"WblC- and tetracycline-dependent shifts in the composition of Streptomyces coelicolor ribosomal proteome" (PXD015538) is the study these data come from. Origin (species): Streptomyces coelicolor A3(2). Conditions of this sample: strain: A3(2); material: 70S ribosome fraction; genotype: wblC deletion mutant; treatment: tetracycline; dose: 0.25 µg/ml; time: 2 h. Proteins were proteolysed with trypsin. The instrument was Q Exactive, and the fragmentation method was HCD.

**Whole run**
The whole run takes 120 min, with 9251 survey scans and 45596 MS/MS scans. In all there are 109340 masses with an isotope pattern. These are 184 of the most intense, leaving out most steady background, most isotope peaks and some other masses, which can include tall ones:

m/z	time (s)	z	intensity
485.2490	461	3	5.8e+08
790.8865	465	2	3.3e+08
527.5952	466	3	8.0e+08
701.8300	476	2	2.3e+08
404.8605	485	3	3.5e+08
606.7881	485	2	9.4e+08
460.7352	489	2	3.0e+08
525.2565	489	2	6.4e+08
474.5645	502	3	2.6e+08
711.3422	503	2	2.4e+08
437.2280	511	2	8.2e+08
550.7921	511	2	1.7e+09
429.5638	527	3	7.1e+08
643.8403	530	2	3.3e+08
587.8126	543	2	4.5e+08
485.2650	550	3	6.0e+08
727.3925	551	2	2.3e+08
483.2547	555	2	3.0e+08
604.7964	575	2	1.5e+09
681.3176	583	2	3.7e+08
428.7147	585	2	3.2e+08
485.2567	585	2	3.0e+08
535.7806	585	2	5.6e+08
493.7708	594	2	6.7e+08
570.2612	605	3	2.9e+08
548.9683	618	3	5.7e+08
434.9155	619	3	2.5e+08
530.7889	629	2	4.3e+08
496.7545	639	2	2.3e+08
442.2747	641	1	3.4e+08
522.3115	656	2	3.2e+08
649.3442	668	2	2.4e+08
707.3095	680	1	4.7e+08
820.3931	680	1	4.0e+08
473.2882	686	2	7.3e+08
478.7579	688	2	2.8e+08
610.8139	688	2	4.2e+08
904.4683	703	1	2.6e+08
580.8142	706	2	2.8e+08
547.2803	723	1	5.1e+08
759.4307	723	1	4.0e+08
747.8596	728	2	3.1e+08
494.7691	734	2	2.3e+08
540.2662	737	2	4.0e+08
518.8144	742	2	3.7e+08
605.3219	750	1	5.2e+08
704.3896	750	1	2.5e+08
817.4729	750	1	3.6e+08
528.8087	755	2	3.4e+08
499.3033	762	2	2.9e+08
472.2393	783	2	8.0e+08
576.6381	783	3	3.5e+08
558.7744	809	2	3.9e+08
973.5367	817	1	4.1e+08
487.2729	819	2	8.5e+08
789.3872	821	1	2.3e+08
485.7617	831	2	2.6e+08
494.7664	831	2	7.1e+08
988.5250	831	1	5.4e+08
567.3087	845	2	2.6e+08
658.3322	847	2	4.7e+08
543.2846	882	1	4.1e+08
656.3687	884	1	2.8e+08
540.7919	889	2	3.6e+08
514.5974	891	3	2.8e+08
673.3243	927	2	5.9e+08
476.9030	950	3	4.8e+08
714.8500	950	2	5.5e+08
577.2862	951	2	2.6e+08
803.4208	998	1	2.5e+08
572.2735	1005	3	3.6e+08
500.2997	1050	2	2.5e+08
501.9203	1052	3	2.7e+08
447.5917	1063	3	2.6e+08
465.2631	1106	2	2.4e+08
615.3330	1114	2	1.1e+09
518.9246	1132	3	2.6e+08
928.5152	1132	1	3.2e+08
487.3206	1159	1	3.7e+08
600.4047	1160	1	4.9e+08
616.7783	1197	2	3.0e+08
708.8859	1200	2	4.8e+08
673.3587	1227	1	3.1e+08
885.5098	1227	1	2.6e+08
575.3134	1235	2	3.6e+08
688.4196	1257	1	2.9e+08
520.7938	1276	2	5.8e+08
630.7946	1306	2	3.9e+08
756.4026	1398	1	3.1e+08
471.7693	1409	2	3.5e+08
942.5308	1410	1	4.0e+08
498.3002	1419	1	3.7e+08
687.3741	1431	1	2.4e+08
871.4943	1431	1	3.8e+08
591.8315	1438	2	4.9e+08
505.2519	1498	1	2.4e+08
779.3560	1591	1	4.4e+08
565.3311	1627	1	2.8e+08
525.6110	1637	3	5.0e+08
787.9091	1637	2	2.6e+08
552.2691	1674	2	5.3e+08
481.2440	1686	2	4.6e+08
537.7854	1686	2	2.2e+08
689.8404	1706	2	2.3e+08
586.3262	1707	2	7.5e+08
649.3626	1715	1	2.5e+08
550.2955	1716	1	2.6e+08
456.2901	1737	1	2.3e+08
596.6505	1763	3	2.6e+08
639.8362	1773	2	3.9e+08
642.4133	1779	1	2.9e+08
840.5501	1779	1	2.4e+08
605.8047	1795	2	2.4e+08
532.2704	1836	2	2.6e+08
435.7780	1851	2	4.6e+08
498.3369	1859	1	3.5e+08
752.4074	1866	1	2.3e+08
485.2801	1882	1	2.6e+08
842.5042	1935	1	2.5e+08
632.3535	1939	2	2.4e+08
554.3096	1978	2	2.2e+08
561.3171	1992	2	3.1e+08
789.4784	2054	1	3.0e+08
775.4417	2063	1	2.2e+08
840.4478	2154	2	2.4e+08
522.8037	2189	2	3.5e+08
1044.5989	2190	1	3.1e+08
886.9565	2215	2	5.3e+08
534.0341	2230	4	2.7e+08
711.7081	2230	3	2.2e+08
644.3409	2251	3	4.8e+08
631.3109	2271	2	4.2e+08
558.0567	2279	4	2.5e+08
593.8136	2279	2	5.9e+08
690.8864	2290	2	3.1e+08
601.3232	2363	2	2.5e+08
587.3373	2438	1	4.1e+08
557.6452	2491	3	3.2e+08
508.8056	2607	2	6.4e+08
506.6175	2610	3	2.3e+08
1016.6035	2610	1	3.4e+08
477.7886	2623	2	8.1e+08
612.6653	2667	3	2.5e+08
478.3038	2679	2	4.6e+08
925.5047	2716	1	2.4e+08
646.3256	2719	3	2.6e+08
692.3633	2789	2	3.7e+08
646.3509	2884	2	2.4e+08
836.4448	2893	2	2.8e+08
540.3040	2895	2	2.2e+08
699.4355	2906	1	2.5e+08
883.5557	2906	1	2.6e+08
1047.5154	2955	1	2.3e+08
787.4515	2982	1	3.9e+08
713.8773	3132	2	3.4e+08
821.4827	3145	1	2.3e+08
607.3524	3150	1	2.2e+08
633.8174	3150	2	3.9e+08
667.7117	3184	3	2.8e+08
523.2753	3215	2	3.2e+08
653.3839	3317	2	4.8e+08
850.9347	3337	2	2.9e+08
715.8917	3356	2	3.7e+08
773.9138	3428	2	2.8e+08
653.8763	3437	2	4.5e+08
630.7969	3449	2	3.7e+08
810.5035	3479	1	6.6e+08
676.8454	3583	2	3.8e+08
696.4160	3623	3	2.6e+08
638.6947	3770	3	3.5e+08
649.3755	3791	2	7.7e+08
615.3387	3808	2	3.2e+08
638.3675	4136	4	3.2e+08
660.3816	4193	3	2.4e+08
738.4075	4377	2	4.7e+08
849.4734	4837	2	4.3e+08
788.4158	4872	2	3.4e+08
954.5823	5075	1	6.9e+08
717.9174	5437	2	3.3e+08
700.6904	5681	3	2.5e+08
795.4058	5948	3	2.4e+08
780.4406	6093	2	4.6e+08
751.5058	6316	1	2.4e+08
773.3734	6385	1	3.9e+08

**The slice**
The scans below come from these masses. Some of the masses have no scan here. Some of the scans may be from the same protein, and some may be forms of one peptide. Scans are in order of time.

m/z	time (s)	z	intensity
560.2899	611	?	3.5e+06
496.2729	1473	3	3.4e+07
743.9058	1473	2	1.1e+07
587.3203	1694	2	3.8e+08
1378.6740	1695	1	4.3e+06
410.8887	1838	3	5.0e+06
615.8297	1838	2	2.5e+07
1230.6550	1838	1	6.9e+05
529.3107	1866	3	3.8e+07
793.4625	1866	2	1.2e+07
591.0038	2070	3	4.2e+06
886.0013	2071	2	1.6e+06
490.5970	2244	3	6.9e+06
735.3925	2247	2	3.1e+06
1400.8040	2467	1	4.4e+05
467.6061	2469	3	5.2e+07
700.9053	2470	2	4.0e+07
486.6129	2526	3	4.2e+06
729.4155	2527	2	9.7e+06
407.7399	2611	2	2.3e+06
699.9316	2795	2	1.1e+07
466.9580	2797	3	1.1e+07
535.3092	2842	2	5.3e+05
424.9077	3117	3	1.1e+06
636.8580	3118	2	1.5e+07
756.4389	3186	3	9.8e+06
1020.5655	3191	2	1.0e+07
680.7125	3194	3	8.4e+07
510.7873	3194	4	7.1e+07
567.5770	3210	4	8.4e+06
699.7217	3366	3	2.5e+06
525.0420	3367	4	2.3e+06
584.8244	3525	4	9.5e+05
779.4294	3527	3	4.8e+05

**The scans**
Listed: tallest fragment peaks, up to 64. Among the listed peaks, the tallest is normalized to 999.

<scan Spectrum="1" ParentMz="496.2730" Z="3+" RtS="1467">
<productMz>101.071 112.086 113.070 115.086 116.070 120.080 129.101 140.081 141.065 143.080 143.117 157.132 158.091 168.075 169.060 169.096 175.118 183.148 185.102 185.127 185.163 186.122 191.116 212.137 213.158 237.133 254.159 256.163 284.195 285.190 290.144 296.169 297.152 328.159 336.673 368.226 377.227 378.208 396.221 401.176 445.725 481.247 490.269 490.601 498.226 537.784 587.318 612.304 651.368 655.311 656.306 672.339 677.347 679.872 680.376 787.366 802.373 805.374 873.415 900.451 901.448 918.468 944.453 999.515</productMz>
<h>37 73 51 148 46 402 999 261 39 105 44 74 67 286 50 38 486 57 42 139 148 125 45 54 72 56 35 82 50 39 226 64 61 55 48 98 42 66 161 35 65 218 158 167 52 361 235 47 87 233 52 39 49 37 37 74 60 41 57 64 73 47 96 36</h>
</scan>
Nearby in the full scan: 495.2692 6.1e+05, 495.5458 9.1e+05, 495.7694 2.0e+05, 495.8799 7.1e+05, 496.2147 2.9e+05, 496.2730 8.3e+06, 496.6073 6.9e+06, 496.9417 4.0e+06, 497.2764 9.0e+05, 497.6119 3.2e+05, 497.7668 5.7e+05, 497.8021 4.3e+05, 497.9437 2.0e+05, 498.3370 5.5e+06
Candidate sequences:
#1 QGKVIAAFPREDR, 99%
Fragment assignments: 101.07 -> a1, 112.09 -> imm(R-NH3), 115.09 -> int. AA-CO, 120.08 -> imm(F), 143.08 -> int. AA, 157.13 -> int. IA-CO, 158.09 -> a2, 168.08 -> b2-H2O, 169.06 -> b2-NH3, 175.12 -> y1, 185.13 -> int. IA, 185.16 -> int. VI-CO, 186.12 -> int. GK, 213.16 -> int. VI, 254.16 -> int. PR, 256.16 -> int. IAA, 284.20 -> int. VIA, 285.19 -> int. GKV, 290.14 -> y2, 296.17 -> b3-H2O, 297.15 -> b3-NH3, 328.16 -> y5-NH3^2, 336.67 -> y5^2, 396.22 -> b4-NH3, 401.18 -> y3-H2O, 445.73 -> y7^2, 481.25 -> y8^2, 490.27 -> parent-H2O^3, 490.60 -> parent-NH3^3, 498.23 -> int. PRED, 537.78 -> y9^2, 587.32 -> y10^2, 651.37 -> y11^2, 655.31 -> y5-NH3, 672.34 -> y5, 679.87 -> y12^2, 680.38 -> y12^2 13C, 802.37 -> y6-NH3, 873.42 -> y7-NH3, 944.45 -> y8-NH3

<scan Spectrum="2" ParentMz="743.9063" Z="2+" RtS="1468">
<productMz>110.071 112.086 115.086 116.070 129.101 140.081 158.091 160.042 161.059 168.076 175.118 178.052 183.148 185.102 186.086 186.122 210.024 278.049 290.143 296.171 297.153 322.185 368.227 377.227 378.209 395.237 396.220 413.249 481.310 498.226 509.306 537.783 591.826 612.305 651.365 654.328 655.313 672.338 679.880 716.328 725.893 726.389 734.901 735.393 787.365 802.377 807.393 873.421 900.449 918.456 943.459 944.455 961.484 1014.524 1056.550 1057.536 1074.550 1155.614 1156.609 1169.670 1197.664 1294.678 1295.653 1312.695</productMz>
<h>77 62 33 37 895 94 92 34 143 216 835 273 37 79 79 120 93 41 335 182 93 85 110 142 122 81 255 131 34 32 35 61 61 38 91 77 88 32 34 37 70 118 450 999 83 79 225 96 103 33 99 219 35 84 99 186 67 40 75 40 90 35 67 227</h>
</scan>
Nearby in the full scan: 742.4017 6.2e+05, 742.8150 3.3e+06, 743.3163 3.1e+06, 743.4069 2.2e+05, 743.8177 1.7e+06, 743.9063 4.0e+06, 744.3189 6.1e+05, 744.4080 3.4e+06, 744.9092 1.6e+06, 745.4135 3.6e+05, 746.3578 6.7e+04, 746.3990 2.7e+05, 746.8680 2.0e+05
The same neutral mass as scan 1, in a different charge state and at about the same time. Shared peaks include that scan's y1, y2, y5, y9^2, y11^2 and y12^2.
Candidate sequences:
#1 QGKVIAAFPREDR, 99%
Fragment assignments: 112.09 -> imm(R-NH3), 158.09 -> a2, 168.08 -> b2-H2O, 175.12 -> y1, 186.09 -> b2, 186.12 -> int. GK, 290.14 -> y2, 296.17 -> b3-H2O, 297.15 -> b3-NH3, 395.24 -> b4-H2O, 396.22 -> b4-NH3, 413.25 -> b4, 498.23 -> int. PRED, 509.31 -> b5-NH3, 537.78 -> y9^2, 651.37 -> y11^2, 654.33 -> y5-H2O, 655.31 -> y5-NH3, 672.34 -> y5, 679.88 -> y12^2, 734.90 -> parent-H2O^2, 735.39 -> parent-NH3^2, 802.38 -> y6-NH3, 873.42 -> y7-NH3, 943.46 -> y8-H2O, 944.46 -> y8-NH3, 961.48 -> y8, 1056.55 -> y9-H2O, 1057.54 -> y9-NH3, 1074.55 -> y9, 1155.61 -> y10-H2O, 1156.61 -> y10-NH3, 1169.67 -> a11, 1197.66 -> b11, 1294.68 -> b12-H2O, 1295.65 -> b12-NH3, 1312.70 -> b12

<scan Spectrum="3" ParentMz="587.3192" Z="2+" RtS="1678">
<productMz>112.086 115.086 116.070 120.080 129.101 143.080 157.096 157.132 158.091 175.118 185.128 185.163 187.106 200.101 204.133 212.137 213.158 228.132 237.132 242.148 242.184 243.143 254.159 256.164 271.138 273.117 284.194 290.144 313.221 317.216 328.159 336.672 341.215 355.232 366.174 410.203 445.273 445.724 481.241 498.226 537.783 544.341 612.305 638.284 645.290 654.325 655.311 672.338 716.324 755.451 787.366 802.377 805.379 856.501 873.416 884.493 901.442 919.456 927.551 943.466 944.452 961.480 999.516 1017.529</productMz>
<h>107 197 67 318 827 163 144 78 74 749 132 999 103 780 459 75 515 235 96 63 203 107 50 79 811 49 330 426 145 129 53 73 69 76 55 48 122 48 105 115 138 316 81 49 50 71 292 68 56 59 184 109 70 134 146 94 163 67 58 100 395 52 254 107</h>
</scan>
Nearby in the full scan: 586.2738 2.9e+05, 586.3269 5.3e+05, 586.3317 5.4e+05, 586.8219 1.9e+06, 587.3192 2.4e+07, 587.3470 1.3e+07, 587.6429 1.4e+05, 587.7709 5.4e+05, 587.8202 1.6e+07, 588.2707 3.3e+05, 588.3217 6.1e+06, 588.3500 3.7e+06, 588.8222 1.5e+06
Against scan 1, this peptide measures about 313.17 Da lighter. Recurring here: that scan's y1, y2, y5, y5^2, y7^2, y8^2 and y9^2.
Candidate sequences:
#1 VIAAFPREDR, 99%
Fragment assignments: 112.09 -> imm(R-NH3), 115.09 -> int. AA-CO, 120.08 -> imm(F), 143.08 -> int. AA, 157.13 -> int. IA-CO, 158.09 -> y1-NH3, 175.12 -> y1, 185.13 -> int. IA, 185.16 -> a2, 213.16 -> b2, 254.16 -> int. PR, 256.16 -> int. IAA, 273.12 -> y2-NH3, 284.19 -> b3, 290.14 -> y2, 328.16 -> y5-NH3^2, 336.67 -> y5^2, 355.23 -> b4, 410.20 -> y6^2, 445.72 -> y7^2, 481.24 -> y8^2, 498.23 -> int. PRED, 537.78 -> y9^2, 654.33 -> y5-H2O, 655.31 -> y5-NH3, 672.34 -> y5, 755.45 -> b7, 802.38 -> y6-NH3, 856.50 -> a8, 873.42 -> y7-NH3, 884.49 -> b8, 943.47 -> y8-H2O, 944.45 -> y8-NH3, 961.48 -> y8, 999.52 -> b9

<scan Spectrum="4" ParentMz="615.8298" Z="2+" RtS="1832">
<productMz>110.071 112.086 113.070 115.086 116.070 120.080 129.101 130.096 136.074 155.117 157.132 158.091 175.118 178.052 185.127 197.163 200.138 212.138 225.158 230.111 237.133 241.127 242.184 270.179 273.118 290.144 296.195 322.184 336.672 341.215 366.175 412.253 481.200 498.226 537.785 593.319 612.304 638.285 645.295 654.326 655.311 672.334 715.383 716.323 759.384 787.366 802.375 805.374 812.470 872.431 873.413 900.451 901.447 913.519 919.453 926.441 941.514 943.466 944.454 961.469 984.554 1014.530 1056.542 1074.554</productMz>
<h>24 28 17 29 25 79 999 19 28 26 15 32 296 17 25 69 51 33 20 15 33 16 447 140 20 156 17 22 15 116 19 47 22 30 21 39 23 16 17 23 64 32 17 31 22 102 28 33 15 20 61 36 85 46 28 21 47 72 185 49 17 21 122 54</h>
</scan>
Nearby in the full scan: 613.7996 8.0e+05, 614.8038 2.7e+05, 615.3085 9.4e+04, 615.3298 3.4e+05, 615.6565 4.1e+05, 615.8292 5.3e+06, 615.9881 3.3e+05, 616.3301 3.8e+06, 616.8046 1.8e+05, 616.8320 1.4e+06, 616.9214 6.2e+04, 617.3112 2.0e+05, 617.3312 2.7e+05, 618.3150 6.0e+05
Compared with scan 3, this peptide measures about 57.02 Da heavier. Shared peaks include scan 3's y1, y2, y5, y5^2, y8 and y9^2. Moved by the same mass: that scan's b2 to 270.18, b3 to 341.22, b4 to 412.25, b7 to 812.47, b8 to 941.51.
Candidate sequences:
#1 [Carbamidomethyl]-VIAAFPREDR, 85%
Fragment assignments: 112.09 -> imm(R-NH3), 120.08 -> imm(F), 129.10 -> a1, 157.13 -> int. IA-CO, 158.09 -> y1-NH3, 175.12 -> y1, 185.13 -> int. IA, 242.18 -> a2, 270.18 -> b2, 273.12 -> y2-NH3, 290.14 -> y2, 336.67 -> y5^2, 341.22 -> b3, 412.25 -> b4, 498.23 -> int. PRED, 537.79 -> y9^2, 654.33 -> y5-H2O, 655.31 -> y5-NH3, 672.33 -> y5, 802.38 -> y6-NH3, 812.47 -> b7, 872.43 -> y7-H2O, 873.41 -> y7-NH3, 913.52 -> a8, 941.51 -> b8, 943.47 -> y8-H2O, 944.45 -> y8-NH3, 961.47 -> y8, 1056.54 -> b9, 1074.55 -> y9

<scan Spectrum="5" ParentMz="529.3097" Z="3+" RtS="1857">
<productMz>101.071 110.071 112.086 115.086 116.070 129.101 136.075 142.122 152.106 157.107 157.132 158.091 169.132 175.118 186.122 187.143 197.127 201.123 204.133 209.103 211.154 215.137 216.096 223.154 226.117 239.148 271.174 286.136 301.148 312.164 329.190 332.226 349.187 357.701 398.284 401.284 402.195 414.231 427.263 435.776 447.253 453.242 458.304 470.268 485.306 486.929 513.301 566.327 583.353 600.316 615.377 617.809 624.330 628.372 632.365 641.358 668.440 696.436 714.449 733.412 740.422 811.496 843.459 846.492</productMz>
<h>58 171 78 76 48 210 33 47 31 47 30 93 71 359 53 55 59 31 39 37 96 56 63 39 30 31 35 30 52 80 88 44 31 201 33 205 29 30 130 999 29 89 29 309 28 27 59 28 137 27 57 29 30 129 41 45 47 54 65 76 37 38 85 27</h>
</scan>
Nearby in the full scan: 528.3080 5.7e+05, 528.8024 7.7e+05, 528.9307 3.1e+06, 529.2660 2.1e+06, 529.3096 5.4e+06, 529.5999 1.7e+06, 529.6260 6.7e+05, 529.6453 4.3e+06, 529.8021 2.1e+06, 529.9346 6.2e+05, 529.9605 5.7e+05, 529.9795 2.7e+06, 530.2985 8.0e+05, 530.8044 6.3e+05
Candidate sequences:
#1 KGDLVQVITGKDKGK, 90%
Fragment assignments: 101.07 -> imm(Q), 129.10 -> y1-H2O, 186.12 -> b2, 204.13 -> y2, 301.15 -> b3, 332.23 -> y3, 414.23 -> b4, 427.26 -> b8^2, 447.25 -> y4, 485.31 -> a5, 513.30 -> b5, 624.33 -> b6-NH3, 632.37 -> y6, 641.36 -> b6, 733.41 -> y7, 740.42 -> b7, 846.49 -> y8

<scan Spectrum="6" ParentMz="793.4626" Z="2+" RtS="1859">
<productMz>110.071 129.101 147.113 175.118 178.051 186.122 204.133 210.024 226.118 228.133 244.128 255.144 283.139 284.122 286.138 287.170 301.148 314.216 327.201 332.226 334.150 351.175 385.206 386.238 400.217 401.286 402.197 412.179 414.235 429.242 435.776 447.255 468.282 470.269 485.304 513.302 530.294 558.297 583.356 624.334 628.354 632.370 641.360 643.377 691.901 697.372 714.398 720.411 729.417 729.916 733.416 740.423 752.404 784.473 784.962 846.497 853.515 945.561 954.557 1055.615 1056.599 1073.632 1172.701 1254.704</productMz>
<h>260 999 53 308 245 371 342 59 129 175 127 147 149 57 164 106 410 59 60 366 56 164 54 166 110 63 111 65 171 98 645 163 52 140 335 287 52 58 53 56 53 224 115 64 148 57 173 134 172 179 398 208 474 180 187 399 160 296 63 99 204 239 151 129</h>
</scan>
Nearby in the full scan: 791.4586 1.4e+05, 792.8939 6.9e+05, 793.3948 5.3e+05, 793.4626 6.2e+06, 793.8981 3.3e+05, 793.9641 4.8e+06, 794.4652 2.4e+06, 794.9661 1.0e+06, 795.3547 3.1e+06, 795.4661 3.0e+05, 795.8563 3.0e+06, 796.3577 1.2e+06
The same neutral mass as scan 5, in a different charge state and at about the same time. Shared peaks include that scan's b6, b7, y2, y3, y4, y6, y7 and y8.
Candidate sequences:
#1 KGDLVQVITGKDKGK, 99%
Fragment assignments: 129.10 -> y1-H2O, 147.11 -> y1, 186.12 -> b2, 204.13 -> y2, 228.13 -> int. VQ, 244.13 -> int. KD, 283.14 -> b3-H2O, 284.12 -> b3-NH3, 286.14 -> int. GDL, 287.17 -> int. TGK, 301.15 -> b3, 314.22 -> y3-H2O, 327.20 -> int. VQV, 332.23 -> y3, 385.21 -> int. GDLV, 386.24 -> a4, 402.20 -> int. TGKD, 414.24 -> b4, 429.24 -> y4-H2O, 447.26 -> y4, 485.30 -> a5, 513.30 -> b5, 624.33 -> b6-NH3, 632.37 -> y6, 641.36 -> b6, 691.90 -> b13^2, 720.41 -> b14^2, 729.42 -> y14^2, 729.92 -> y14^2 13C, 733.42 -> y7, 740.42 -> b7, 784.47 -> parent-H2O^2, 784.96 -> parent-NH3^2, 846.50 -> y8, 853.52 -> b8, 945.56 -> y9, 954.56 -> b9, 1055.62 -> y10-H2O, 1056.60 -> y10-NH3, 1073.63 -> y10, 1172.70 -> y11, 1254.70 -> b12

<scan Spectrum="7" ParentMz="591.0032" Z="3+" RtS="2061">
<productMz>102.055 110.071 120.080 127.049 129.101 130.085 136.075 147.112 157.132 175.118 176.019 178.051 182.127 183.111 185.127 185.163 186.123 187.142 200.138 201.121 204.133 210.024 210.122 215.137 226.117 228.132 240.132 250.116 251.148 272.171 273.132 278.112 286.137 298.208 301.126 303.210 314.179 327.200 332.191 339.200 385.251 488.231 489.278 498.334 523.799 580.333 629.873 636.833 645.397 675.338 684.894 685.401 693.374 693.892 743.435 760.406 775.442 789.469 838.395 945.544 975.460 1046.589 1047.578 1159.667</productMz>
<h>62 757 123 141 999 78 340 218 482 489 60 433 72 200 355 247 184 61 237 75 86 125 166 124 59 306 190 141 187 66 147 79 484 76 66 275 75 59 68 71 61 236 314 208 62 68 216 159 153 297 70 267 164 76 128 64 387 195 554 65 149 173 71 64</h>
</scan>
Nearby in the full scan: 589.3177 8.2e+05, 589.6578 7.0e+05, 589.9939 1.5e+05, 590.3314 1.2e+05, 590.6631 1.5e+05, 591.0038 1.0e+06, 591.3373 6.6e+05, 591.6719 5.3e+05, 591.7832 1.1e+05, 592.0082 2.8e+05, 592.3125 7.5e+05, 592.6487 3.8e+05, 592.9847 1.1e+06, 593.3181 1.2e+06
Candidate sequences:
#1 GDLVQVITGKDKGKQGK, 99%
Fragment assignments: 129.10 -> y1-H2O, 130.09 -> y1-NH3, 147.11 -> y1, 186.12 -> y2-H2O, 204.13 -> y2, 286.14 -> b3, 314.18 -> y3-H2O, 327.20 -> int. VQV, 332.19 -> y3, 523.80 -> y10^2, 580.33 -> y11^2, 629.87 -> y12^2, 645.40 -> y6, 684.89 -> y13-H2O^2, 693.89 -> y13^2, 743.44 -> y14^2, 775.44 -> b15-H2O^2, 945.54 -> y9, 1046.59 -> y10, 1159.67 -> y11

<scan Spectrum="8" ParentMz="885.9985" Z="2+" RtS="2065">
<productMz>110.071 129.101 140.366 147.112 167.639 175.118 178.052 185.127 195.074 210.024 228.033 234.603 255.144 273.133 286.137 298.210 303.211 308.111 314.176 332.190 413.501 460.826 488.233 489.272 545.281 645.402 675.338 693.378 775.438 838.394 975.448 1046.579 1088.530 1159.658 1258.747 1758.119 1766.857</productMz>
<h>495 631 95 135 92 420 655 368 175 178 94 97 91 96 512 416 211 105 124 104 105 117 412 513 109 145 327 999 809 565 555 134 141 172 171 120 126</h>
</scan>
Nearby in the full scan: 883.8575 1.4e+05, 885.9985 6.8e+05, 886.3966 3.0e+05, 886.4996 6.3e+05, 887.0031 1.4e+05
Same neutral mass as scan 7, at another charge and at about the same time. Shared peaks include scan 7's b3, y1, y3, y6, y10 and y11.
Candidate sequences:
#1 GDLVQVITGKDKGKQGK, 90%
Fragment assignments: 129.10 -> y1-H2O, 147.11 -> y1, 286.14 -> b3, 332.19 -> y3, 645.40 -> y6, 775.44 -> b15-H2O^2, 1046.58 -> y10, 1159.66 -> y11, 1258.75 -> y12

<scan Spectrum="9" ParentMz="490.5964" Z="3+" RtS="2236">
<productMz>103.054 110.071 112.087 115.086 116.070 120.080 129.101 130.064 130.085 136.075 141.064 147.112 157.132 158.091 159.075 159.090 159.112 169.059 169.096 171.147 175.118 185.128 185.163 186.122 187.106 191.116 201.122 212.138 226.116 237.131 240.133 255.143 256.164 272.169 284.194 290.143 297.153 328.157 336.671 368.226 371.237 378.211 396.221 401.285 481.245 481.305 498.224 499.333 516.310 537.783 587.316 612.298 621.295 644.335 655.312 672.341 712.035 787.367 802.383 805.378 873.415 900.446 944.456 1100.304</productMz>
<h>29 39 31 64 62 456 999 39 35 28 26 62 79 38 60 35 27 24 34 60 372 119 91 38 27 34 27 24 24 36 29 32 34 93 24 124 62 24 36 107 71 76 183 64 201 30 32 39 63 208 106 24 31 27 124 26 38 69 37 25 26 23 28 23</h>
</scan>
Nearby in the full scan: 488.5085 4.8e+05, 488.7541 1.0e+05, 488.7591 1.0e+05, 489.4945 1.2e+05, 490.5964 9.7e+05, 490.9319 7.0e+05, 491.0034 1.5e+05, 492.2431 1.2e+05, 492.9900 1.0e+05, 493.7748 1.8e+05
Against scan 1, this peptide measures about 17.03 Da lighter. Recurring here: that scan's y1, y2, y5, y5^2, y8^2, y9^2 and y10^2.
Candidate sequences:
#1 [Gln->pyro-Glu]-QGKVIAAFPREDR, 99%
Fragment assignments: 112.09 -> imm(R-NH3), 120.08 -> imm(F), 141.06 -> a2, 157.13 -> int. IA-CO, 158.09 -> y1-NH3, 169.06 -> b2, 175.12 -> y1, 185.13 -> int. IA, 186.12 -> int. GK, 256.16 -> int. IAA, 284.19 -> int. VIA, 290.14 -> y2, 297.15 -> b3, 328.16 -> y5-NH3^2, 336.67 -> y5^2, 368.23 -> a4, 378.21 -> b4-H2O, 396.22 -> b4, 481.25 -> y8^2, 498.22 -> int. PRED, 537.78 -> y9^2, 587.32 -> y10^2, 655.31 -> y5-NH3, 672.34 -> y5, 802.38 -> y6-NH3, 873.42 -> y7-NH3, 944.46 -> y8-NH3

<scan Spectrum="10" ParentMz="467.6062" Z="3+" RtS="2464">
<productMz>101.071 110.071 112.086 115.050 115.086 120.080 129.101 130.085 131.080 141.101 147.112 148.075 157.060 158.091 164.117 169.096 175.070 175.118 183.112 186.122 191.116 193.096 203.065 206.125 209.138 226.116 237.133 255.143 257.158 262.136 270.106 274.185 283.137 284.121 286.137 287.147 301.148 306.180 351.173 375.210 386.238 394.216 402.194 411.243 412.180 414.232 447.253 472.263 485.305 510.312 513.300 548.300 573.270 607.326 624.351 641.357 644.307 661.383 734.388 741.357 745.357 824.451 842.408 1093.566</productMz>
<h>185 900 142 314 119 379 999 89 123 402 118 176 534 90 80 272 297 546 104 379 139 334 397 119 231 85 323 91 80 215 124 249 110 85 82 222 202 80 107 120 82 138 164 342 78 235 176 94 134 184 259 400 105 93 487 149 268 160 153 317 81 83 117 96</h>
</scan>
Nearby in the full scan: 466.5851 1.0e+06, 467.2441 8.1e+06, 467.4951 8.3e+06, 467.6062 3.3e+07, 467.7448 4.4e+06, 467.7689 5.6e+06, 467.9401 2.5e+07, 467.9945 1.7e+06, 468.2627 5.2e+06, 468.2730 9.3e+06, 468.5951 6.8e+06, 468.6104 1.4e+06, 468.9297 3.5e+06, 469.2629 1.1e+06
Against scan 5, this peptide measures about 185.11 Da lighter. Recurring here: scan 5's b2, b3, b4, b5 and b6. Moved by the same mass: scan 5's y3 to 147.11 (y1 here), y4 to 262.14 (y2 here), y6 to 447.25 (y4 here), y7 to 548.30 (y5 here), y8 to 661.38 (y6 here).
Candidate sequences:
#1 KGDLVQVITGKDK, 98%
Fragment assignments: 101.07 -> imm(Q), 129.10 -> y1-H2O, 130.09 -> y1-NH3, 147.11 -> y1, 169.10 -> b2-NH3, 186.12 -> b2, 262.14 -> y2, 283.14 -> b3-H2O, 284.12 -> b3-NH3, 286.14 -> int. GDL, 301.15 -> b3, 386.24 -> a4, 402.19 -> int. TGKD, 414.23 -> b4, 447.25 -> y4, 485.31 -> a5, 513.30 -> b5, 548.30 -> y5, 641.36 -> b6, 661.38 -> y6
Looks chimeric with: SDVPAFRPGDTVNVHVR, charge 4, m/z 467.24; its peaks: 175.12 -> y1, 203.07 -> b2, 274.19 -> y2, 411.24 -> y3, 510.31 -> y4, 624.35 -> y5, 1093.57 -> y10

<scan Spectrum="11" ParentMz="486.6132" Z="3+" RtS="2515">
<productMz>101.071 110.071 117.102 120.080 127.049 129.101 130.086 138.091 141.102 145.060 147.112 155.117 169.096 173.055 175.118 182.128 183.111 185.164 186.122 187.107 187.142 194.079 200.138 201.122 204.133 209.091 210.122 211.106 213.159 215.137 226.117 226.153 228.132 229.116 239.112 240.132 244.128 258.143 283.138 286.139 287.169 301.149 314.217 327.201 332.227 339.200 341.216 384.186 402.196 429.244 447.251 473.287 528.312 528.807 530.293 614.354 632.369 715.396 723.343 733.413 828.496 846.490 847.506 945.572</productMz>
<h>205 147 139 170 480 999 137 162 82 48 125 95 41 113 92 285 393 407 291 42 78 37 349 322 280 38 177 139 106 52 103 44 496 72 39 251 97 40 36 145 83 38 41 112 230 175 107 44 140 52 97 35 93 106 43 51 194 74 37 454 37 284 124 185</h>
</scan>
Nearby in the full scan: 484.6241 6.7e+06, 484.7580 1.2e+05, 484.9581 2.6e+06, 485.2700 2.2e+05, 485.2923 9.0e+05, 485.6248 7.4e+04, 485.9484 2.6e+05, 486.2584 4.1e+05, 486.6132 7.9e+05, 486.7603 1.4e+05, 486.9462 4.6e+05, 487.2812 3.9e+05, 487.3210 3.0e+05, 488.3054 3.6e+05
Compared with scan 5, this peptide measures about 128.09 Da lighter. Shared peaks include that scan's y2, y3, y4, y6, y7 and y8. Shifted by that mass: scan 5's b3 to 173.06 (b2 here), b4 to 286.14 (b3 here).
Candidate sequences:
#1 GDLVQVITGKDKGK, 99%
Fragment assignments: 101.07 -> imm(Q), 129.10 -> y1-H2O, 130.09 -> y1-NH3, 145.06 -> a2, 147.11 -> y1, 173.06 -> b2, 186.12 -> y2-H2O, 187.11 -> y2-NH3, 204.13 -> y2, 258.14 -> a3, 286.14 -> b3, 287.17 -> int. TGK, 301.15 -> int. GKD, 314.22 -> y3-H2O, 327.20 -> int. VQV, 332.23 -> y3, 341.22 -> int. LVQ, 402.20 -> int. TGKD, 429.24 -> y4-H2O, 447.25 -> y4, 473.29 -> y9^2, 528.31 -> y10-H2O^2, 528.81 -> y10-NH3^2, 614.35 -> y6-H2O, 632.37 -> y6, 733.41 -> y7, 828.50 -> y8-H2O, 846.49 -> y8, 945.57 -> y9

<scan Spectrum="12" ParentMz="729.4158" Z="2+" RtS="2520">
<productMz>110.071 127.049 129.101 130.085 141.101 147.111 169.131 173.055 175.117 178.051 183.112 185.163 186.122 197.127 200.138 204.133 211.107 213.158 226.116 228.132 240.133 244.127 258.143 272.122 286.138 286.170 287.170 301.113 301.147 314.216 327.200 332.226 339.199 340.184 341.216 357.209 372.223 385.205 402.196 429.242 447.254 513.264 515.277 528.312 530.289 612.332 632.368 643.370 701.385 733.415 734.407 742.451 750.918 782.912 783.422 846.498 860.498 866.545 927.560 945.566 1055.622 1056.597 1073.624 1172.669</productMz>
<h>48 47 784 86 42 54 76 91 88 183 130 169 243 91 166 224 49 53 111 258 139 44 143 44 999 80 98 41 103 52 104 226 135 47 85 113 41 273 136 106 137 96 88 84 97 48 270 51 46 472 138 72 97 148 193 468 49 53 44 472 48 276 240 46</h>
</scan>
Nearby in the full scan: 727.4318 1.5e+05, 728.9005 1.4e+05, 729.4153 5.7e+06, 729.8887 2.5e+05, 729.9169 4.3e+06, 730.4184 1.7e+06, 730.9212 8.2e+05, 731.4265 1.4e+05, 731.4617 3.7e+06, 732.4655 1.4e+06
Same neutral mass as scan 11, in a different charge state and at about the same time. The peaks in common include that scan's y1, y2, y3, y4, y6, y7, y8 and y9.
Candidate sequences:
#1 GDLVQVITGKDKGK, 99%
Fragment assignments: 129.10 -> y1-H2O, 130.09 -> y1-NH3, 147.11 -> y1, 173.06 -> b2, 185.16 -> int. LV-CO, 186.12 -> y2-H2O, 200.14 -> int. VQ-CO, 204.13 -> y2, 213.16 -> int. LV, 228.13 -> int. VQ, 244.13 -> int. KD, 258.14 -> a3, 286.14 -> b3, 287.17 -> int. TGK, 301.15 -> int. GKD, 314.22 -> y3-H2O, 327.20 -> int. VQV, 332.23 -> y3, 341.22 -> int. LVQ, 357.21 -> a4, 372.22 -> int. KDK, 385.21 -> b4, 402.20 -> int. TGKD, 429.24 -> y4-H2O, 447.25 -> y4, 513.26 -> b5, 528.31 -> y10-H2O^2, 612.33 -> b6, 632.37 -> y6, 733.42 -> y7, 846.50 -> y8, 927.56 -> y9-H2O, 945.57 -> y9, 1055.62 -> y10-H2O, 1056.60 -> y10-NH3, 1073.62 -> y10

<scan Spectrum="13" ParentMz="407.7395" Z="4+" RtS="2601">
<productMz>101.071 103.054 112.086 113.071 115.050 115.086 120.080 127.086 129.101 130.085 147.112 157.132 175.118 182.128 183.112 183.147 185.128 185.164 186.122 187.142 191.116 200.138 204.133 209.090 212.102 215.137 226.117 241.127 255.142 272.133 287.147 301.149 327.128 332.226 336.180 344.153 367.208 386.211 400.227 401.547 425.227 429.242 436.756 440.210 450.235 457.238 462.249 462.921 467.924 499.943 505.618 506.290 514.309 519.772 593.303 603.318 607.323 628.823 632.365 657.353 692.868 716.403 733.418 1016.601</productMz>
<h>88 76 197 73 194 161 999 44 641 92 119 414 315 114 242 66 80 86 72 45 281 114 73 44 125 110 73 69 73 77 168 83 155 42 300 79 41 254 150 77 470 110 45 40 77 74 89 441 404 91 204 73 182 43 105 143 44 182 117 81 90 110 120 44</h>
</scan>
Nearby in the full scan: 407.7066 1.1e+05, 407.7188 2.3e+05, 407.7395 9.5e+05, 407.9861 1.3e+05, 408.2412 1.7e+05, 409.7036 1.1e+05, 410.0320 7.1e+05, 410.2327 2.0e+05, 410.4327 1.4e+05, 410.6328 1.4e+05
Compared with scan 6, this peptide measures about 42.02 Da heavier. The peaks in common include scan 6's y1, y2, y3, y6 and y7.
Candidate sequences:
#1 K[Acetyl]GDLVQVITGKDKGK, 75%
Fragment assignments: 101.07 -> imm(Q), 129.10 -> y1-H2O, 130.09 -> y1-NH3, 147.11 -> y1, 186.12 -> y2-H2O, 200.14 -> a2, 204.13 -> y2, 332.23 -> y3, 367.21 -> y7^2, 429.24 -> y4-H2O, 632.37 -> y6, 733.42 -> y7

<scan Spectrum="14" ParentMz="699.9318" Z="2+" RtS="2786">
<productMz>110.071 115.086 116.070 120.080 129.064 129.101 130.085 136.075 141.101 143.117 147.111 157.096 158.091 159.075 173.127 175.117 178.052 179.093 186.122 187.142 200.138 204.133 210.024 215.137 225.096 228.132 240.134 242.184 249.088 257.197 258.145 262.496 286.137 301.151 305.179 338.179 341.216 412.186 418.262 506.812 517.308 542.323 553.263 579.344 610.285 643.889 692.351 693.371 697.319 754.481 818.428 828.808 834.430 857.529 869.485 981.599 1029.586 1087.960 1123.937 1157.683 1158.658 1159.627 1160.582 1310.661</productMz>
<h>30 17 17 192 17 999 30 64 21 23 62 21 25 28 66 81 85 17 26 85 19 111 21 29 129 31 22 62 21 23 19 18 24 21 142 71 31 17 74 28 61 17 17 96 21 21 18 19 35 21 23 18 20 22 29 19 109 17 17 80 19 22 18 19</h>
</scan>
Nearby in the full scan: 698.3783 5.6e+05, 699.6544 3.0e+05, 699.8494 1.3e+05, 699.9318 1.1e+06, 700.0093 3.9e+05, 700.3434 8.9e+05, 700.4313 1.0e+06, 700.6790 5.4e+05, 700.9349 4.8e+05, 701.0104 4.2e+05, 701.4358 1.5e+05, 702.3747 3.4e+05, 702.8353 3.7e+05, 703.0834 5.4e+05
Candidate sequences:
#1 IKKGDLVQVITGK, 99%
Fragment assignments: 129.10 -> y1-H2O, 130.09 -> y1-NH3, 147.11 -> y1, 186.12 -> y2-H2O, 204.13 -> y2, 242.18 -> b2, 286.14 -> int. GDL, 305.18 -> y3, 341.22 -> int. LVQ, 418.26 -> y4, 542.32 -> b5, 579.34 -> y11^2, 754.48 -> b7, 981.60 -> b9, 1029.59 -> y10, 1157.68 -> y11

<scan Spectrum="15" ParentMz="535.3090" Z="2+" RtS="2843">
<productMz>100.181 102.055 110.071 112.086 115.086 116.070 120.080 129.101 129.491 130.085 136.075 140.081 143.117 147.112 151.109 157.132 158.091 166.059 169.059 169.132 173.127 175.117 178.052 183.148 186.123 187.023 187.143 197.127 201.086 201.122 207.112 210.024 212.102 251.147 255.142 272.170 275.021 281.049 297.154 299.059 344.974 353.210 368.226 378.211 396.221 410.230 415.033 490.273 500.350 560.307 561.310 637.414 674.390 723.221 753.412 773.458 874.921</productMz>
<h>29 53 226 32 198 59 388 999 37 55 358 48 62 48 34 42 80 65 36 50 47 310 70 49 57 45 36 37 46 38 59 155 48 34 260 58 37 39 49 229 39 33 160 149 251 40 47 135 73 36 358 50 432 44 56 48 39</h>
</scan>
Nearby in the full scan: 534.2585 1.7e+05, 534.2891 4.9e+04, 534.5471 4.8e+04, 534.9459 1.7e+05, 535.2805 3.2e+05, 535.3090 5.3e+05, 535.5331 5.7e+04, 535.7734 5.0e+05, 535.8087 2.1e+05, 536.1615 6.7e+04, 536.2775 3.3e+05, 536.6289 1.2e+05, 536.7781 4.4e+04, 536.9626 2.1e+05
Relative to scan 9, the neutral mass is about 400.16 Da lighter. The peaks in common include scan 9's b2, b3, b4 and y1. Moved by the same mass: scan 9's y5 to 272.17 (y2 here).
Candidate sequences:
#1 [Gln->pyro-Glu]-QGKVIAAFPR, 99%
Fragment assignments: 112.09 -> imm(R-NH3), 120.08 -> imm(F), 158.09 -> y1-NH3, 169.06 -> b2, 175.12 -> y1, 255.14 -> y2-NH3, 272.17 -> y2, 297.15 -> b3, 368.23 -> a4, 378.21 -> b4-H2O, 396.22 -> b4, 490.27 -> y4, 561.31 -> y5, 674.39 -> y6, 773.46 -> y7

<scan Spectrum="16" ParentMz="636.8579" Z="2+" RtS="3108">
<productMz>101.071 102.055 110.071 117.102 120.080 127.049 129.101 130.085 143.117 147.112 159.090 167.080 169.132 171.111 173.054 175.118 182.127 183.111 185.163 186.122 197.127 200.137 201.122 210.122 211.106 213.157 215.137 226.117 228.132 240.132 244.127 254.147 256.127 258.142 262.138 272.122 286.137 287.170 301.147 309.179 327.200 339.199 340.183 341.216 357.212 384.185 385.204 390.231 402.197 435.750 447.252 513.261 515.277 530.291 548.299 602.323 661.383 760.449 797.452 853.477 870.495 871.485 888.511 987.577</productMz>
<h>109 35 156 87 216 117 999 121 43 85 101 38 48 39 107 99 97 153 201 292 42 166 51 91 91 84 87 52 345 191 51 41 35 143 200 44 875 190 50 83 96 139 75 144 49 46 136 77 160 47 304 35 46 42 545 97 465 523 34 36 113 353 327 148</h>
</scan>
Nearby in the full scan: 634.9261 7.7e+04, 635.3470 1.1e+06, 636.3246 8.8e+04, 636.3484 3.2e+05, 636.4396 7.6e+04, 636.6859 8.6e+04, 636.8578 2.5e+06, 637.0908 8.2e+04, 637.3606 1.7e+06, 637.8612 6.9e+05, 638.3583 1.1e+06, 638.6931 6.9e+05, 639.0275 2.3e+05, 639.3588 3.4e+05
Against scan 10, the neutral mass is about 128.10 Da lighter. The peaks in common include scan 10's y1, y2, y4, y5 and y6. Shifted by that mass: scan 10's b3 to 173.05 (b2 here), b4 to 286.14 (b3 here), b5 to 385.20 (b4 here), b6 to 513.26 (b5 here).
Candidate sequences:
#1 GDLVQVITGKDK, 99%
Fragment assignments: 101.07 -> imm(Q), 129.10 -> y1-H2O, 130.09 -> y1-NH3, 147.11 -> y1, 173.05 -> b2, 185.16 -> int. LV-CO, 186.12 -> int. GK, 197.13 -> int. IT-H2O, 200.14 -> int. VQ-CO, 213.16 -> int. LV, 215.14 -> int. IT, 228.13 -> int. VQ, 244.13 -> y2-H2O, 258.14 -> a3, 262.14 -> y2, 286.14 -> b3, 287.17 -> int. TGK, 301.15 -> int. GKD, 327.20 -> int. VQV, 341.22 -> int. LVQ, 357.21 -> a4, 385.20 -> b4, 390.23 -> y3, 402.20 -> int. TGKD, 435.75 -> y8-H2O^2, 447.25 -> y4, 513.26 -> b5, 530.29 -> y5-H2O, 548.30 -> y5, 661.38 -> y6, 760.45 -> y7, 870.50 -> y8-H2O, 871.49 -> y8-NH3, 888.51 -> y8, 987.58 -> y9

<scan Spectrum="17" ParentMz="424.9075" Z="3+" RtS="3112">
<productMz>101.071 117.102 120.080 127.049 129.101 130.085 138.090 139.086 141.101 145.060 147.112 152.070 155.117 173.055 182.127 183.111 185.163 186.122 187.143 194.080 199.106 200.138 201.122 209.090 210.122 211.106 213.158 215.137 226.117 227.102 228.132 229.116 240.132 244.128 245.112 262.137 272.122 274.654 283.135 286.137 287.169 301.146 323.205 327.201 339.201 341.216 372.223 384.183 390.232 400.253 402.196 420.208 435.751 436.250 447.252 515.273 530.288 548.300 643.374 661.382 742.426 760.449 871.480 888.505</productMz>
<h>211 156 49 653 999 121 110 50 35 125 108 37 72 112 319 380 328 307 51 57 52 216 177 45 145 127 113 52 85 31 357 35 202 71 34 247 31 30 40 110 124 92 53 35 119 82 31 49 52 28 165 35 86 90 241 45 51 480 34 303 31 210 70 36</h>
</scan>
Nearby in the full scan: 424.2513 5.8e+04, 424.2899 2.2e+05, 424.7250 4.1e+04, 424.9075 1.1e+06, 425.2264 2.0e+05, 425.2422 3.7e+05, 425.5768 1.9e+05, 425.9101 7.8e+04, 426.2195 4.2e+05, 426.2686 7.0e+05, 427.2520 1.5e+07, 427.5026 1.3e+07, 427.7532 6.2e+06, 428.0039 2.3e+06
Same neutral mass as scan 16, at another charge and at about the same time. The peaks in common include scan 16's y1, y2, y3, y4, y5, y6, y7 and y8.
Candidate sequences:
#1 GDLVQVITGKDK, 99%
Fragment assignments: 101.07 -> imm(Q), 129.10 -> y1-H2O, 130.09 -> y1-NH3, 145.06 -> a2, 147.11 -> y1, 173.06 -> b2, 244.13 -> y2-H2O, 245.11 -> y2-NH3, 262.14 -> y2, 274.65 -> y5^2, 286.14 -> b3, 287.17 -> int. TGK, 301.15 -> int. GKD, 327.20 -> int. VQV, 341.22 -> int. LVQ, 372.22 -> y3-H2O, 390.23 -> y3, 400.25 -> int. ITGK, 402.20 -> int. TGKD, 435.75 -> y8-H2O^2, 436.25 -> y8-H2O^2 13C, 447.25 -> y4, 530.29 -> y5-H2O, 548.30 -> y5, 643.37 -> y6-H2O, 661.38 -> y6, 760.45 -> y7, 871.48 -> y8-NH3, 888.51 -> y8

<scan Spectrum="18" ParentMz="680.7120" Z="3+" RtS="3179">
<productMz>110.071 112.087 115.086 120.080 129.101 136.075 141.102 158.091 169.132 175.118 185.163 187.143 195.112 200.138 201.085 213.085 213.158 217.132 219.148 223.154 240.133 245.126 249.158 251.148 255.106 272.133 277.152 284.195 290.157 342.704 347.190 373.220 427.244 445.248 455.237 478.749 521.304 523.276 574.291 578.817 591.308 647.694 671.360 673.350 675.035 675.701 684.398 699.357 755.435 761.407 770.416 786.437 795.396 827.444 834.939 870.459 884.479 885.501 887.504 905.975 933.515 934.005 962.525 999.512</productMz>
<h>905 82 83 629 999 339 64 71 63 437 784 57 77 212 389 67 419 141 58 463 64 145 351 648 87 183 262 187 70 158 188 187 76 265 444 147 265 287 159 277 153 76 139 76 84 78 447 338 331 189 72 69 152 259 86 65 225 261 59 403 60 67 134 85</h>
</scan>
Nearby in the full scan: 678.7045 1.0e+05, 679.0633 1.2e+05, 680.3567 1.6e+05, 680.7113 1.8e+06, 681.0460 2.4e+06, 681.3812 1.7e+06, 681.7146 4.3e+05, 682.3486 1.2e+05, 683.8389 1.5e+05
Compared with scan 3, this peptide measures about 866.49 Da heavier. Shared peaks include scan 3's b2, b3, b7, b8, b9 and y1.
Candidate sequences:
#1 VIAAFPREDRVLVEGVNR, 99%
Fragment assignments: 112.09 -> imm(R-NH3), 120.08 -> imm(F), 158.09 -> y1-NH3, 175.12 -> y1, 185.16 -> a2, 213.16 -> b2, 272.13 -> y2-NH3, 284.20 -> b3, 445.25 -> y4, 521.30 -> y9^2, 574.29 -> y5, 578.82 -> y10^2, 673.35 -> y6, 675.04 -> parent-NH3^3, 684.40 -> b12^2, 755.44 -> b7, 761.41 -> y13-NH3^2, 786.44 -> y7, 834.94 -> y14-NH3^2, 870.46 -> y15-NH3^2, 884.48 -> b8, 885.50 -> y8, 905.98 -> y16-NH3^2, 933.52 -> b17^2, 962.53 -> y17-NH3^2, 999.51 -> b9

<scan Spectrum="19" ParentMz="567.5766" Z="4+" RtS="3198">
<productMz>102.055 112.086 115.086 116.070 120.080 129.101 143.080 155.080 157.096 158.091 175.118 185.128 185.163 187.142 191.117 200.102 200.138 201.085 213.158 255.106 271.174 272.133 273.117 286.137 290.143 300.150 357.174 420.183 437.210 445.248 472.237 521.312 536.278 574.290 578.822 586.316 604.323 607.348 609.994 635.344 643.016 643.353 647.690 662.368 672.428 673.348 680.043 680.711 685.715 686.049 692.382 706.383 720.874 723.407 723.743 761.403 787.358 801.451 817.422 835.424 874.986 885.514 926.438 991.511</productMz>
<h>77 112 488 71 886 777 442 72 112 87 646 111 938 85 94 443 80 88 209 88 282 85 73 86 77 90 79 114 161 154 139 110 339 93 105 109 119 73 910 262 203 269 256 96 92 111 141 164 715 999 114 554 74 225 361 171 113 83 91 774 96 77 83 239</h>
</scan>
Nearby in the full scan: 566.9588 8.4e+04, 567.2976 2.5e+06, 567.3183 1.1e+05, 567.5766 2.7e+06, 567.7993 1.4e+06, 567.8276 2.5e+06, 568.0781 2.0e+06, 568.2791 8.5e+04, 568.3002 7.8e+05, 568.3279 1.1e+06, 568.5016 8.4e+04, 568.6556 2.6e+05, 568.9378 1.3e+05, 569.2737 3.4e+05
Candidate sequences:
#1 VIAAFPREDRVLVEGVNRVK, 60%
Fragment assignments: 102.06 -> imm(E), 112.09 -> imm(R-NH3), 120.08 -> imm(F), 129.10 -> y1-H2O, 185.16 -> a2, 213.16 -> b2, 286.14 -> int. VEG, 685.72 -> y18^3, 686.05 -> y18^3 13C, 723.41 -> y19^3, 723.74 -> y19^3 13C, 801.45 -> y7, 874.99 -> y15-NH3^2
Looks chimeric with: AAGVEAVVFDR, charge 2, m/z 567.30; its peaks: 143.08 -> b2, 175.12 -> y1, 200.10 -> b3, 290.14 -> y2, 437.21 -> y3, 536.28 -> y4, 635.34 -> y5, 706.38 -> y6, 835.42 -> y7, 991.51 -> y9

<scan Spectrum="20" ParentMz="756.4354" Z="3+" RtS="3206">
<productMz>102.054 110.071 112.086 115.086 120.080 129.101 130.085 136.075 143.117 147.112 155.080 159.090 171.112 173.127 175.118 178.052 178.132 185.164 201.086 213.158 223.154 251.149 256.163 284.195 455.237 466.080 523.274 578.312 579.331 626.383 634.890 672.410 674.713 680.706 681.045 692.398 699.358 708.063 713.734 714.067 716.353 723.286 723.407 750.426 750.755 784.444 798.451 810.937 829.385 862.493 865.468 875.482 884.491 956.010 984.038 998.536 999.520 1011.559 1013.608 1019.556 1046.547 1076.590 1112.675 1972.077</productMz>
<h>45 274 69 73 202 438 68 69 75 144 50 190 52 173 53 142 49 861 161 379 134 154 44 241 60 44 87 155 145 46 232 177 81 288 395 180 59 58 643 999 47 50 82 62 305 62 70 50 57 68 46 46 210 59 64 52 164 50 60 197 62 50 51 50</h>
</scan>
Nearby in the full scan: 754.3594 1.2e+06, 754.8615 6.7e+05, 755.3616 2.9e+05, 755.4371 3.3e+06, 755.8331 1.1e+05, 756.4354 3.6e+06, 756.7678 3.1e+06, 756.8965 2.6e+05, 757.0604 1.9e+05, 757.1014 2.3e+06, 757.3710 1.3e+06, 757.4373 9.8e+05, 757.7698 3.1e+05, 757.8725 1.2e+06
Relative to scan 18, this peptide measures about 227.17 Da heavier. The peaks in common include scan 18's b2, b3, b8 and b9. Moved by the same mass, divided by the ion's charge: that scan's y4 to 672.41 (y6 here), y7 to 1013.61 (y9 here), y8 to 1112.68 (y10 here), y9^2 to 634.89 (y11^2 here), y10^2 to 692.40 (y12^2 here).
Candidate sequences:
#1 VIAAFPREDRVLVEGVNRVK, 90%
Fragment assignments: 102.05 -> imm(E), 112.09 -> imm(R-NH3), 120.08 -> imm(F), 129.10 -> y1-H2O, 130.09 -> y1-NH3, 147.11 -> y1, 185.16 -> a2, 213.16 -> b2, 256.16 -> int. IAA, 284.20 -> b3, 578.31 -> b10^2, 634.89 -> y11^2, 672.41 -> y6, 692.40 -> y12^2, 723.41 -> y19^3, 750.43 -> parent-H2O^3, 750.76 -> parent-NH3^3, 798.45 -> b14^2, 884.49 -> b8, 984.04 -> y17-NH3^2, 999.52 -> b9, 1011.56 -> b18^2, 1013.61 -> y9, 1019.56 -> y18-NH3^2, 1112.68 -> y10

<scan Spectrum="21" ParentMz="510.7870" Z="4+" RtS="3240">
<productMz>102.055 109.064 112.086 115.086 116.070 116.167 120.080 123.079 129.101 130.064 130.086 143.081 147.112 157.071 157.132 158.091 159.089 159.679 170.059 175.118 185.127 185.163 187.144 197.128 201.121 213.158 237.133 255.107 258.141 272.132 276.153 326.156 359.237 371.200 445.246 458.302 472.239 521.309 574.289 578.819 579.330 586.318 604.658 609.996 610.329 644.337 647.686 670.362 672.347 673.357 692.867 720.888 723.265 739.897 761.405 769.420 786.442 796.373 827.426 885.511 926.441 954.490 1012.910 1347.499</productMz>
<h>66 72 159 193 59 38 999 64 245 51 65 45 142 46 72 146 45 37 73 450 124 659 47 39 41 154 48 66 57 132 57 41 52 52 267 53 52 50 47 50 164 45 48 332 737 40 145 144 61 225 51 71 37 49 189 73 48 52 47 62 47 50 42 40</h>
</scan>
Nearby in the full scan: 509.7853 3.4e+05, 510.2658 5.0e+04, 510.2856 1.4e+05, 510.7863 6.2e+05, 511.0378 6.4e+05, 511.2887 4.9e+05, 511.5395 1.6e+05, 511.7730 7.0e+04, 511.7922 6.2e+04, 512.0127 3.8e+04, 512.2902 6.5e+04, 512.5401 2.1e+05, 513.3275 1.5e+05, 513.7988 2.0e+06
The same neutral mass as scan 18, at another charge. Recurring here: scan 18's y1, y4, y5, y6, y7, y8, y9^2 and y10^2.
Candidate sequences:
#1 VIAAFPREDRVLVEGVNR, 99%
Fragment assignments: 102.06 -> imm(E), 112.09 -> imm(R-NH3), 115.09 -> int. AA-CO, 120.08 -> imm(F), 143.08 -> int. AA, 157.13 -> int. IA-CO, 158.09 -> y1-NH3, 175.12 -> y1, 185.13 -> int. IA, 185.16 -> a2, 213.16 -> b2, 272.13 -> y2-NH3, 371.20 -> y3-NH3, 445.25 -> y4, 521.31 -> y9^2, 574.29 -> y5, 578.82 -> y10^2, 586.32 -> y15^3, 610.00 -> y16^3, 647.69 -> y17^3, 673.36 -> y6, 761.41 -> y13-NH3^2, 769.42 -> y7-NH3, 786.44 -> y7, 885.51 -> y8

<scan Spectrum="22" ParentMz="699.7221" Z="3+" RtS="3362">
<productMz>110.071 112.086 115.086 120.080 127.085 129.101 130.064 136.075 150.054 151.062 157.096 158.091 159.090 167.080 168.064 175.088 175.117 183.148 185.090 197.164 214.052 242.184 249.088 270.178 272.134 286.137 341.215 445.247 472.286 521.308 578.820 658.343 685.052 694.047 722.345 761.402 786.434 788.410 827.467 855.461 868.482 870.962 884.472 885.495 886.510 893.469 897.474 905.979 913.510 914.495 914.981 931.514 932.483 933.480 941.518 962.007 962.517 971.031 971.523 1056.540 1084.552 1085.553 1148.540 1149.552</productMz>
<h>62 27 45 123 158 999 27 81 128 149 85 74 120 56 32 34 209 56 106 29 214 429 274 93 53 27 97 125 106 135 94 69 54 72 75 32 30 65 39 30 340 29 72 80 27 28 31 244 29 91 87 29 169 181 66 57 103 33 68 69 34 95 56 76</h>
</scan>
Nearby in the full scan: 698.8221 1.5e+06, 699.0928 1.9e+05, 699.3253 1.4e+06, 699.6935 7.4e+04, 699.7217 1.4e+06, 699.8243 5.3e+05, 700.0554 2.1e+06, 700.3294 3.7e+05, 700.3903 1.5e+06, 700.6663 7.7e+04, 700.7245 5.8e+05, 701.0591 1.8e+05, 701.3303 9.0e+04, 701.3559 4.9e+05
Compared with scan 21, this peptide measures about 57.03 Da heavier. Recurring here: that scan's y1, y4, y7, y9^2 and y10^2. Shifted by that mass: scan 21's b2 to 270.18.
Candidate sequences:
#1 [Carbamidomethyl]-VIAAFPREDRVLVEGVNR, 85%
Fragment assignments: 112.09 -> imm(R-NH3), 120.08 -> imm(F), 129.10 -> a1, 157.10 -> b1, 158.09 -> y1-NH3, 175.12 -> y1, 242.18 -> a2, 270.18 -> b2, 272.13 -> y2-NH3, 286.14 -> int. VEG, 341.22 -> b3, 445.25 -> y4, 521.31 -> y9^2, 578.82 -> y10^2, 694.05 -> parent-NH3^3, 761.40 -> y13-NH3^2, 786.43 -> y7, 855.46 -> b15^2, 868.48 -> y8-NH3, 905.98 -> y16-NH3^2, 914.50 -> y16^2, 941.52 -> b8, 962.01 -> b17^2, 962.52 -> y17-NH3^2, 971.03 -> y17^2, 1056.54 -> b9

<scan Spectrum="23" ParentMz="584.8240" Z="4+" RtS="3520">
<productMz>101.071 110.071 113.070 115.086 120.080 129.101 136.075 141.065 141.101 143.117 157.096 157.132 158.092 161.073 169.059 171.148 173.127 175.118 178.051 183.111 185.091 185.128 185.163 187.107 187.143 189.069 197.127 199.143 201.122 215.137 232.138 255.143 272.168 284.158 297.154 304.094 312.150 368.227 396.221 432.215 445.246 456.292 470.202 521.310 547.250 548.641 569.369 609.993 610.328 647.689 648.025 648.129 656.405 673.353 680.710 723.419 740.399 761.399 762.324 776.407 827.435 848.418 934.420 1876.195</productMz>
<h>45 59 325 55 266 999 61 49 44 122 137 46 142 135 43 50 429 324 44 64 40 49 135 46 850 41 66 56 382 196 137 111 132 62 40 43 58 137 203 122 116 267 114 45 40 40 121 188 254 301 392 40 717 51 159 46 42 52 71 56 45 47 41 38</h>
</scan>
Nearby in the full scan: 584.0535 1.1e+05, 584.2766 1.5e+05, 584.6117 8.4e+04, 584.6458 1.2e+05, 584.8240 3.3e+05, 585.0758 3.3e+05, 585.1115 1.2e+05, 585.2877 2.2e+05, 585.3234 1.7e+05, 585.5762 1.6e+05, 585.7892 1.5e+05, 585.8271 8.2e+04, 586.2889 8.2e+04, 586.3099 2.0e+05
Against scan 9, the neutral mass is about 866.50 Da heavier. Shared peaks include that scan's b2, b3, b4 and y1.
Candidate sequences:
#1 [Gln->pyro-Glu]-QGKVIAAFPREDRVLVEGVNR, 85%
Fragment assignments: 101.07 -> imm(Q), 120.08 -> imm(F), 141.07 -> a2, 158.09 -> y1-NH3, 169.06 -> b2, 175.12 -> y1, 297.15 -> b3, 368.23 -> a4, 396.22 -> b4, 445.25 -> y4, 521.31 -> y9^2, 609.99 -> y16^3, 610.33 -> y16^3 13C, 647.69 -> y17^3, 648.03 -> y17^3 13C, 673.35 -> y6, 680.71 -> y18^3, 723.42 -> y19^3, 761.40 -> y13-NH3^2

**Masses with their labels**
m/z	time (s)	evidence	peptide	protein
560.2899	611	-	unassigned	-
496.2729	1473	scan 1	QGKVIAAFPREDR	rplX
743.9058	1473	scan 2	QGKVIAAFPREDR	rplX
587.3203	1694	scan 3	VIAAFPREDR	rplX
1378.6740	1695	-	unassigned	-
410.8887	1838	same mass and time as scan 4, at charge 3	[Carbamidomethyl]-VIAAFPREDR	rplX
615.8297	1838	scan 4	[Carbamidomethyl]-VIAAFPREDR	rplX
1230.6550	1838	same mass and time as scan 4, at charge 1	[Carbamidomethyl]-VIAAFPREDR	rplX
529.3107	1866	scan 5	KGDLVQVITGKDKGK	rplX
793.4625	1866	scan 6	KGDLVQVITGKDKGK	rplX
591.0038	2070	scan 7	GDLVQVITGKDKGKQGK	rplX
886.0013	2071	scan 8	GDLVQVITGKDKGKQGK	rplX
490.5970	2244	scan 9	[Gln->pyro-Glu]-QGKVIAAFPREDR	rplX
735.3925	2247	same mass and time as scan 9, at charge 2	[Gln->pyro-Glu]-QGKVIAAFPREDR	rplX
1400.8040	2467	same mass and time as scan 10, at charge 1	KGDLVQVITGKDK	rplX
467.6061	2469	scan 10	KGDLVQVITGKDK	rplX
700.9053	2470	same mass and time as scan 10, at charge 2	KGDLVQVITGKDK	rplX
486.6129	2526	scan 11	GDLVQVITGKDKGK	rplX
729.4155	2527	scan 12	GDLVQVITGKDKGK	rplX
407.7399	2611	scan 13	K[Acetyl]GDLVQVITGKDKGK (uncertain)	rplX, if the peptide is right
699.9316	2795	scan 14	IKKGDLVQVITGK	rplX
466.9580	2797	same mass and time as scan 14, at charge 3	IKKGDLVQVITGK	rplX
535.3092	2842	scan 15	[Gln->pyro-Glu]-QGKVIAAFPR	rplX
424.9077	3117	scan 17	GDLVQVITGKDK	rplX
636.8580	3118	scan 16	GDLVQVITGKDK	rplX
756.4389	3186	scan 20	VIAAFPREDRVLVEGVNRVK	rplX
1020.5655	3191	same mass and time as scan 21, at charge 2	VIAAFPREDRVLVEGVNR	rplX
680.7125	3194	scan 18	VIAAFPREDRVLVEGVNR	rplX
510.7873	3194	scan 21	VIAAFPREDRVLVEGVNR	rplX
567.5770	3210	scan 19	VIAAFPREDRVLVEGVNRVK (uncertain)	rplX, if the peptide is right
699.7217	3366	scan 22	[Carbamidomethyl]-VIAAFPREDRVLVEGVNR	rplX
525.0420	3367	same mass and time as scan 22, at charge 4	[Carbamidomethyl]-VIAAFPREDRVLVEGVNR	rplX
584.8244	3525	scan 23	[Gln->pyro-Glu]-QGKVIAAFPREDRVLVEGVNR	rplX
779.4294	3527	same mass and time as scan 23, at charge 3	[Gln->pyro-Glu]-QGKVIAAFPREDRVLVEGVNR	rplX

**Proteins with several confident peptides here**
- Scans 1, 2, 3, 4, 5, 6, 7, 8, 9, 10, 11, 12, 14, 15, 16, 17, 18, 20, 21, 22 and 23: 12 peptides of Large ribosomal subunit protein uL24 (rplX, Q9L0C9). These scans cover residues 3-42 of its 107 residues. Scans 13 and 19 may belong here too.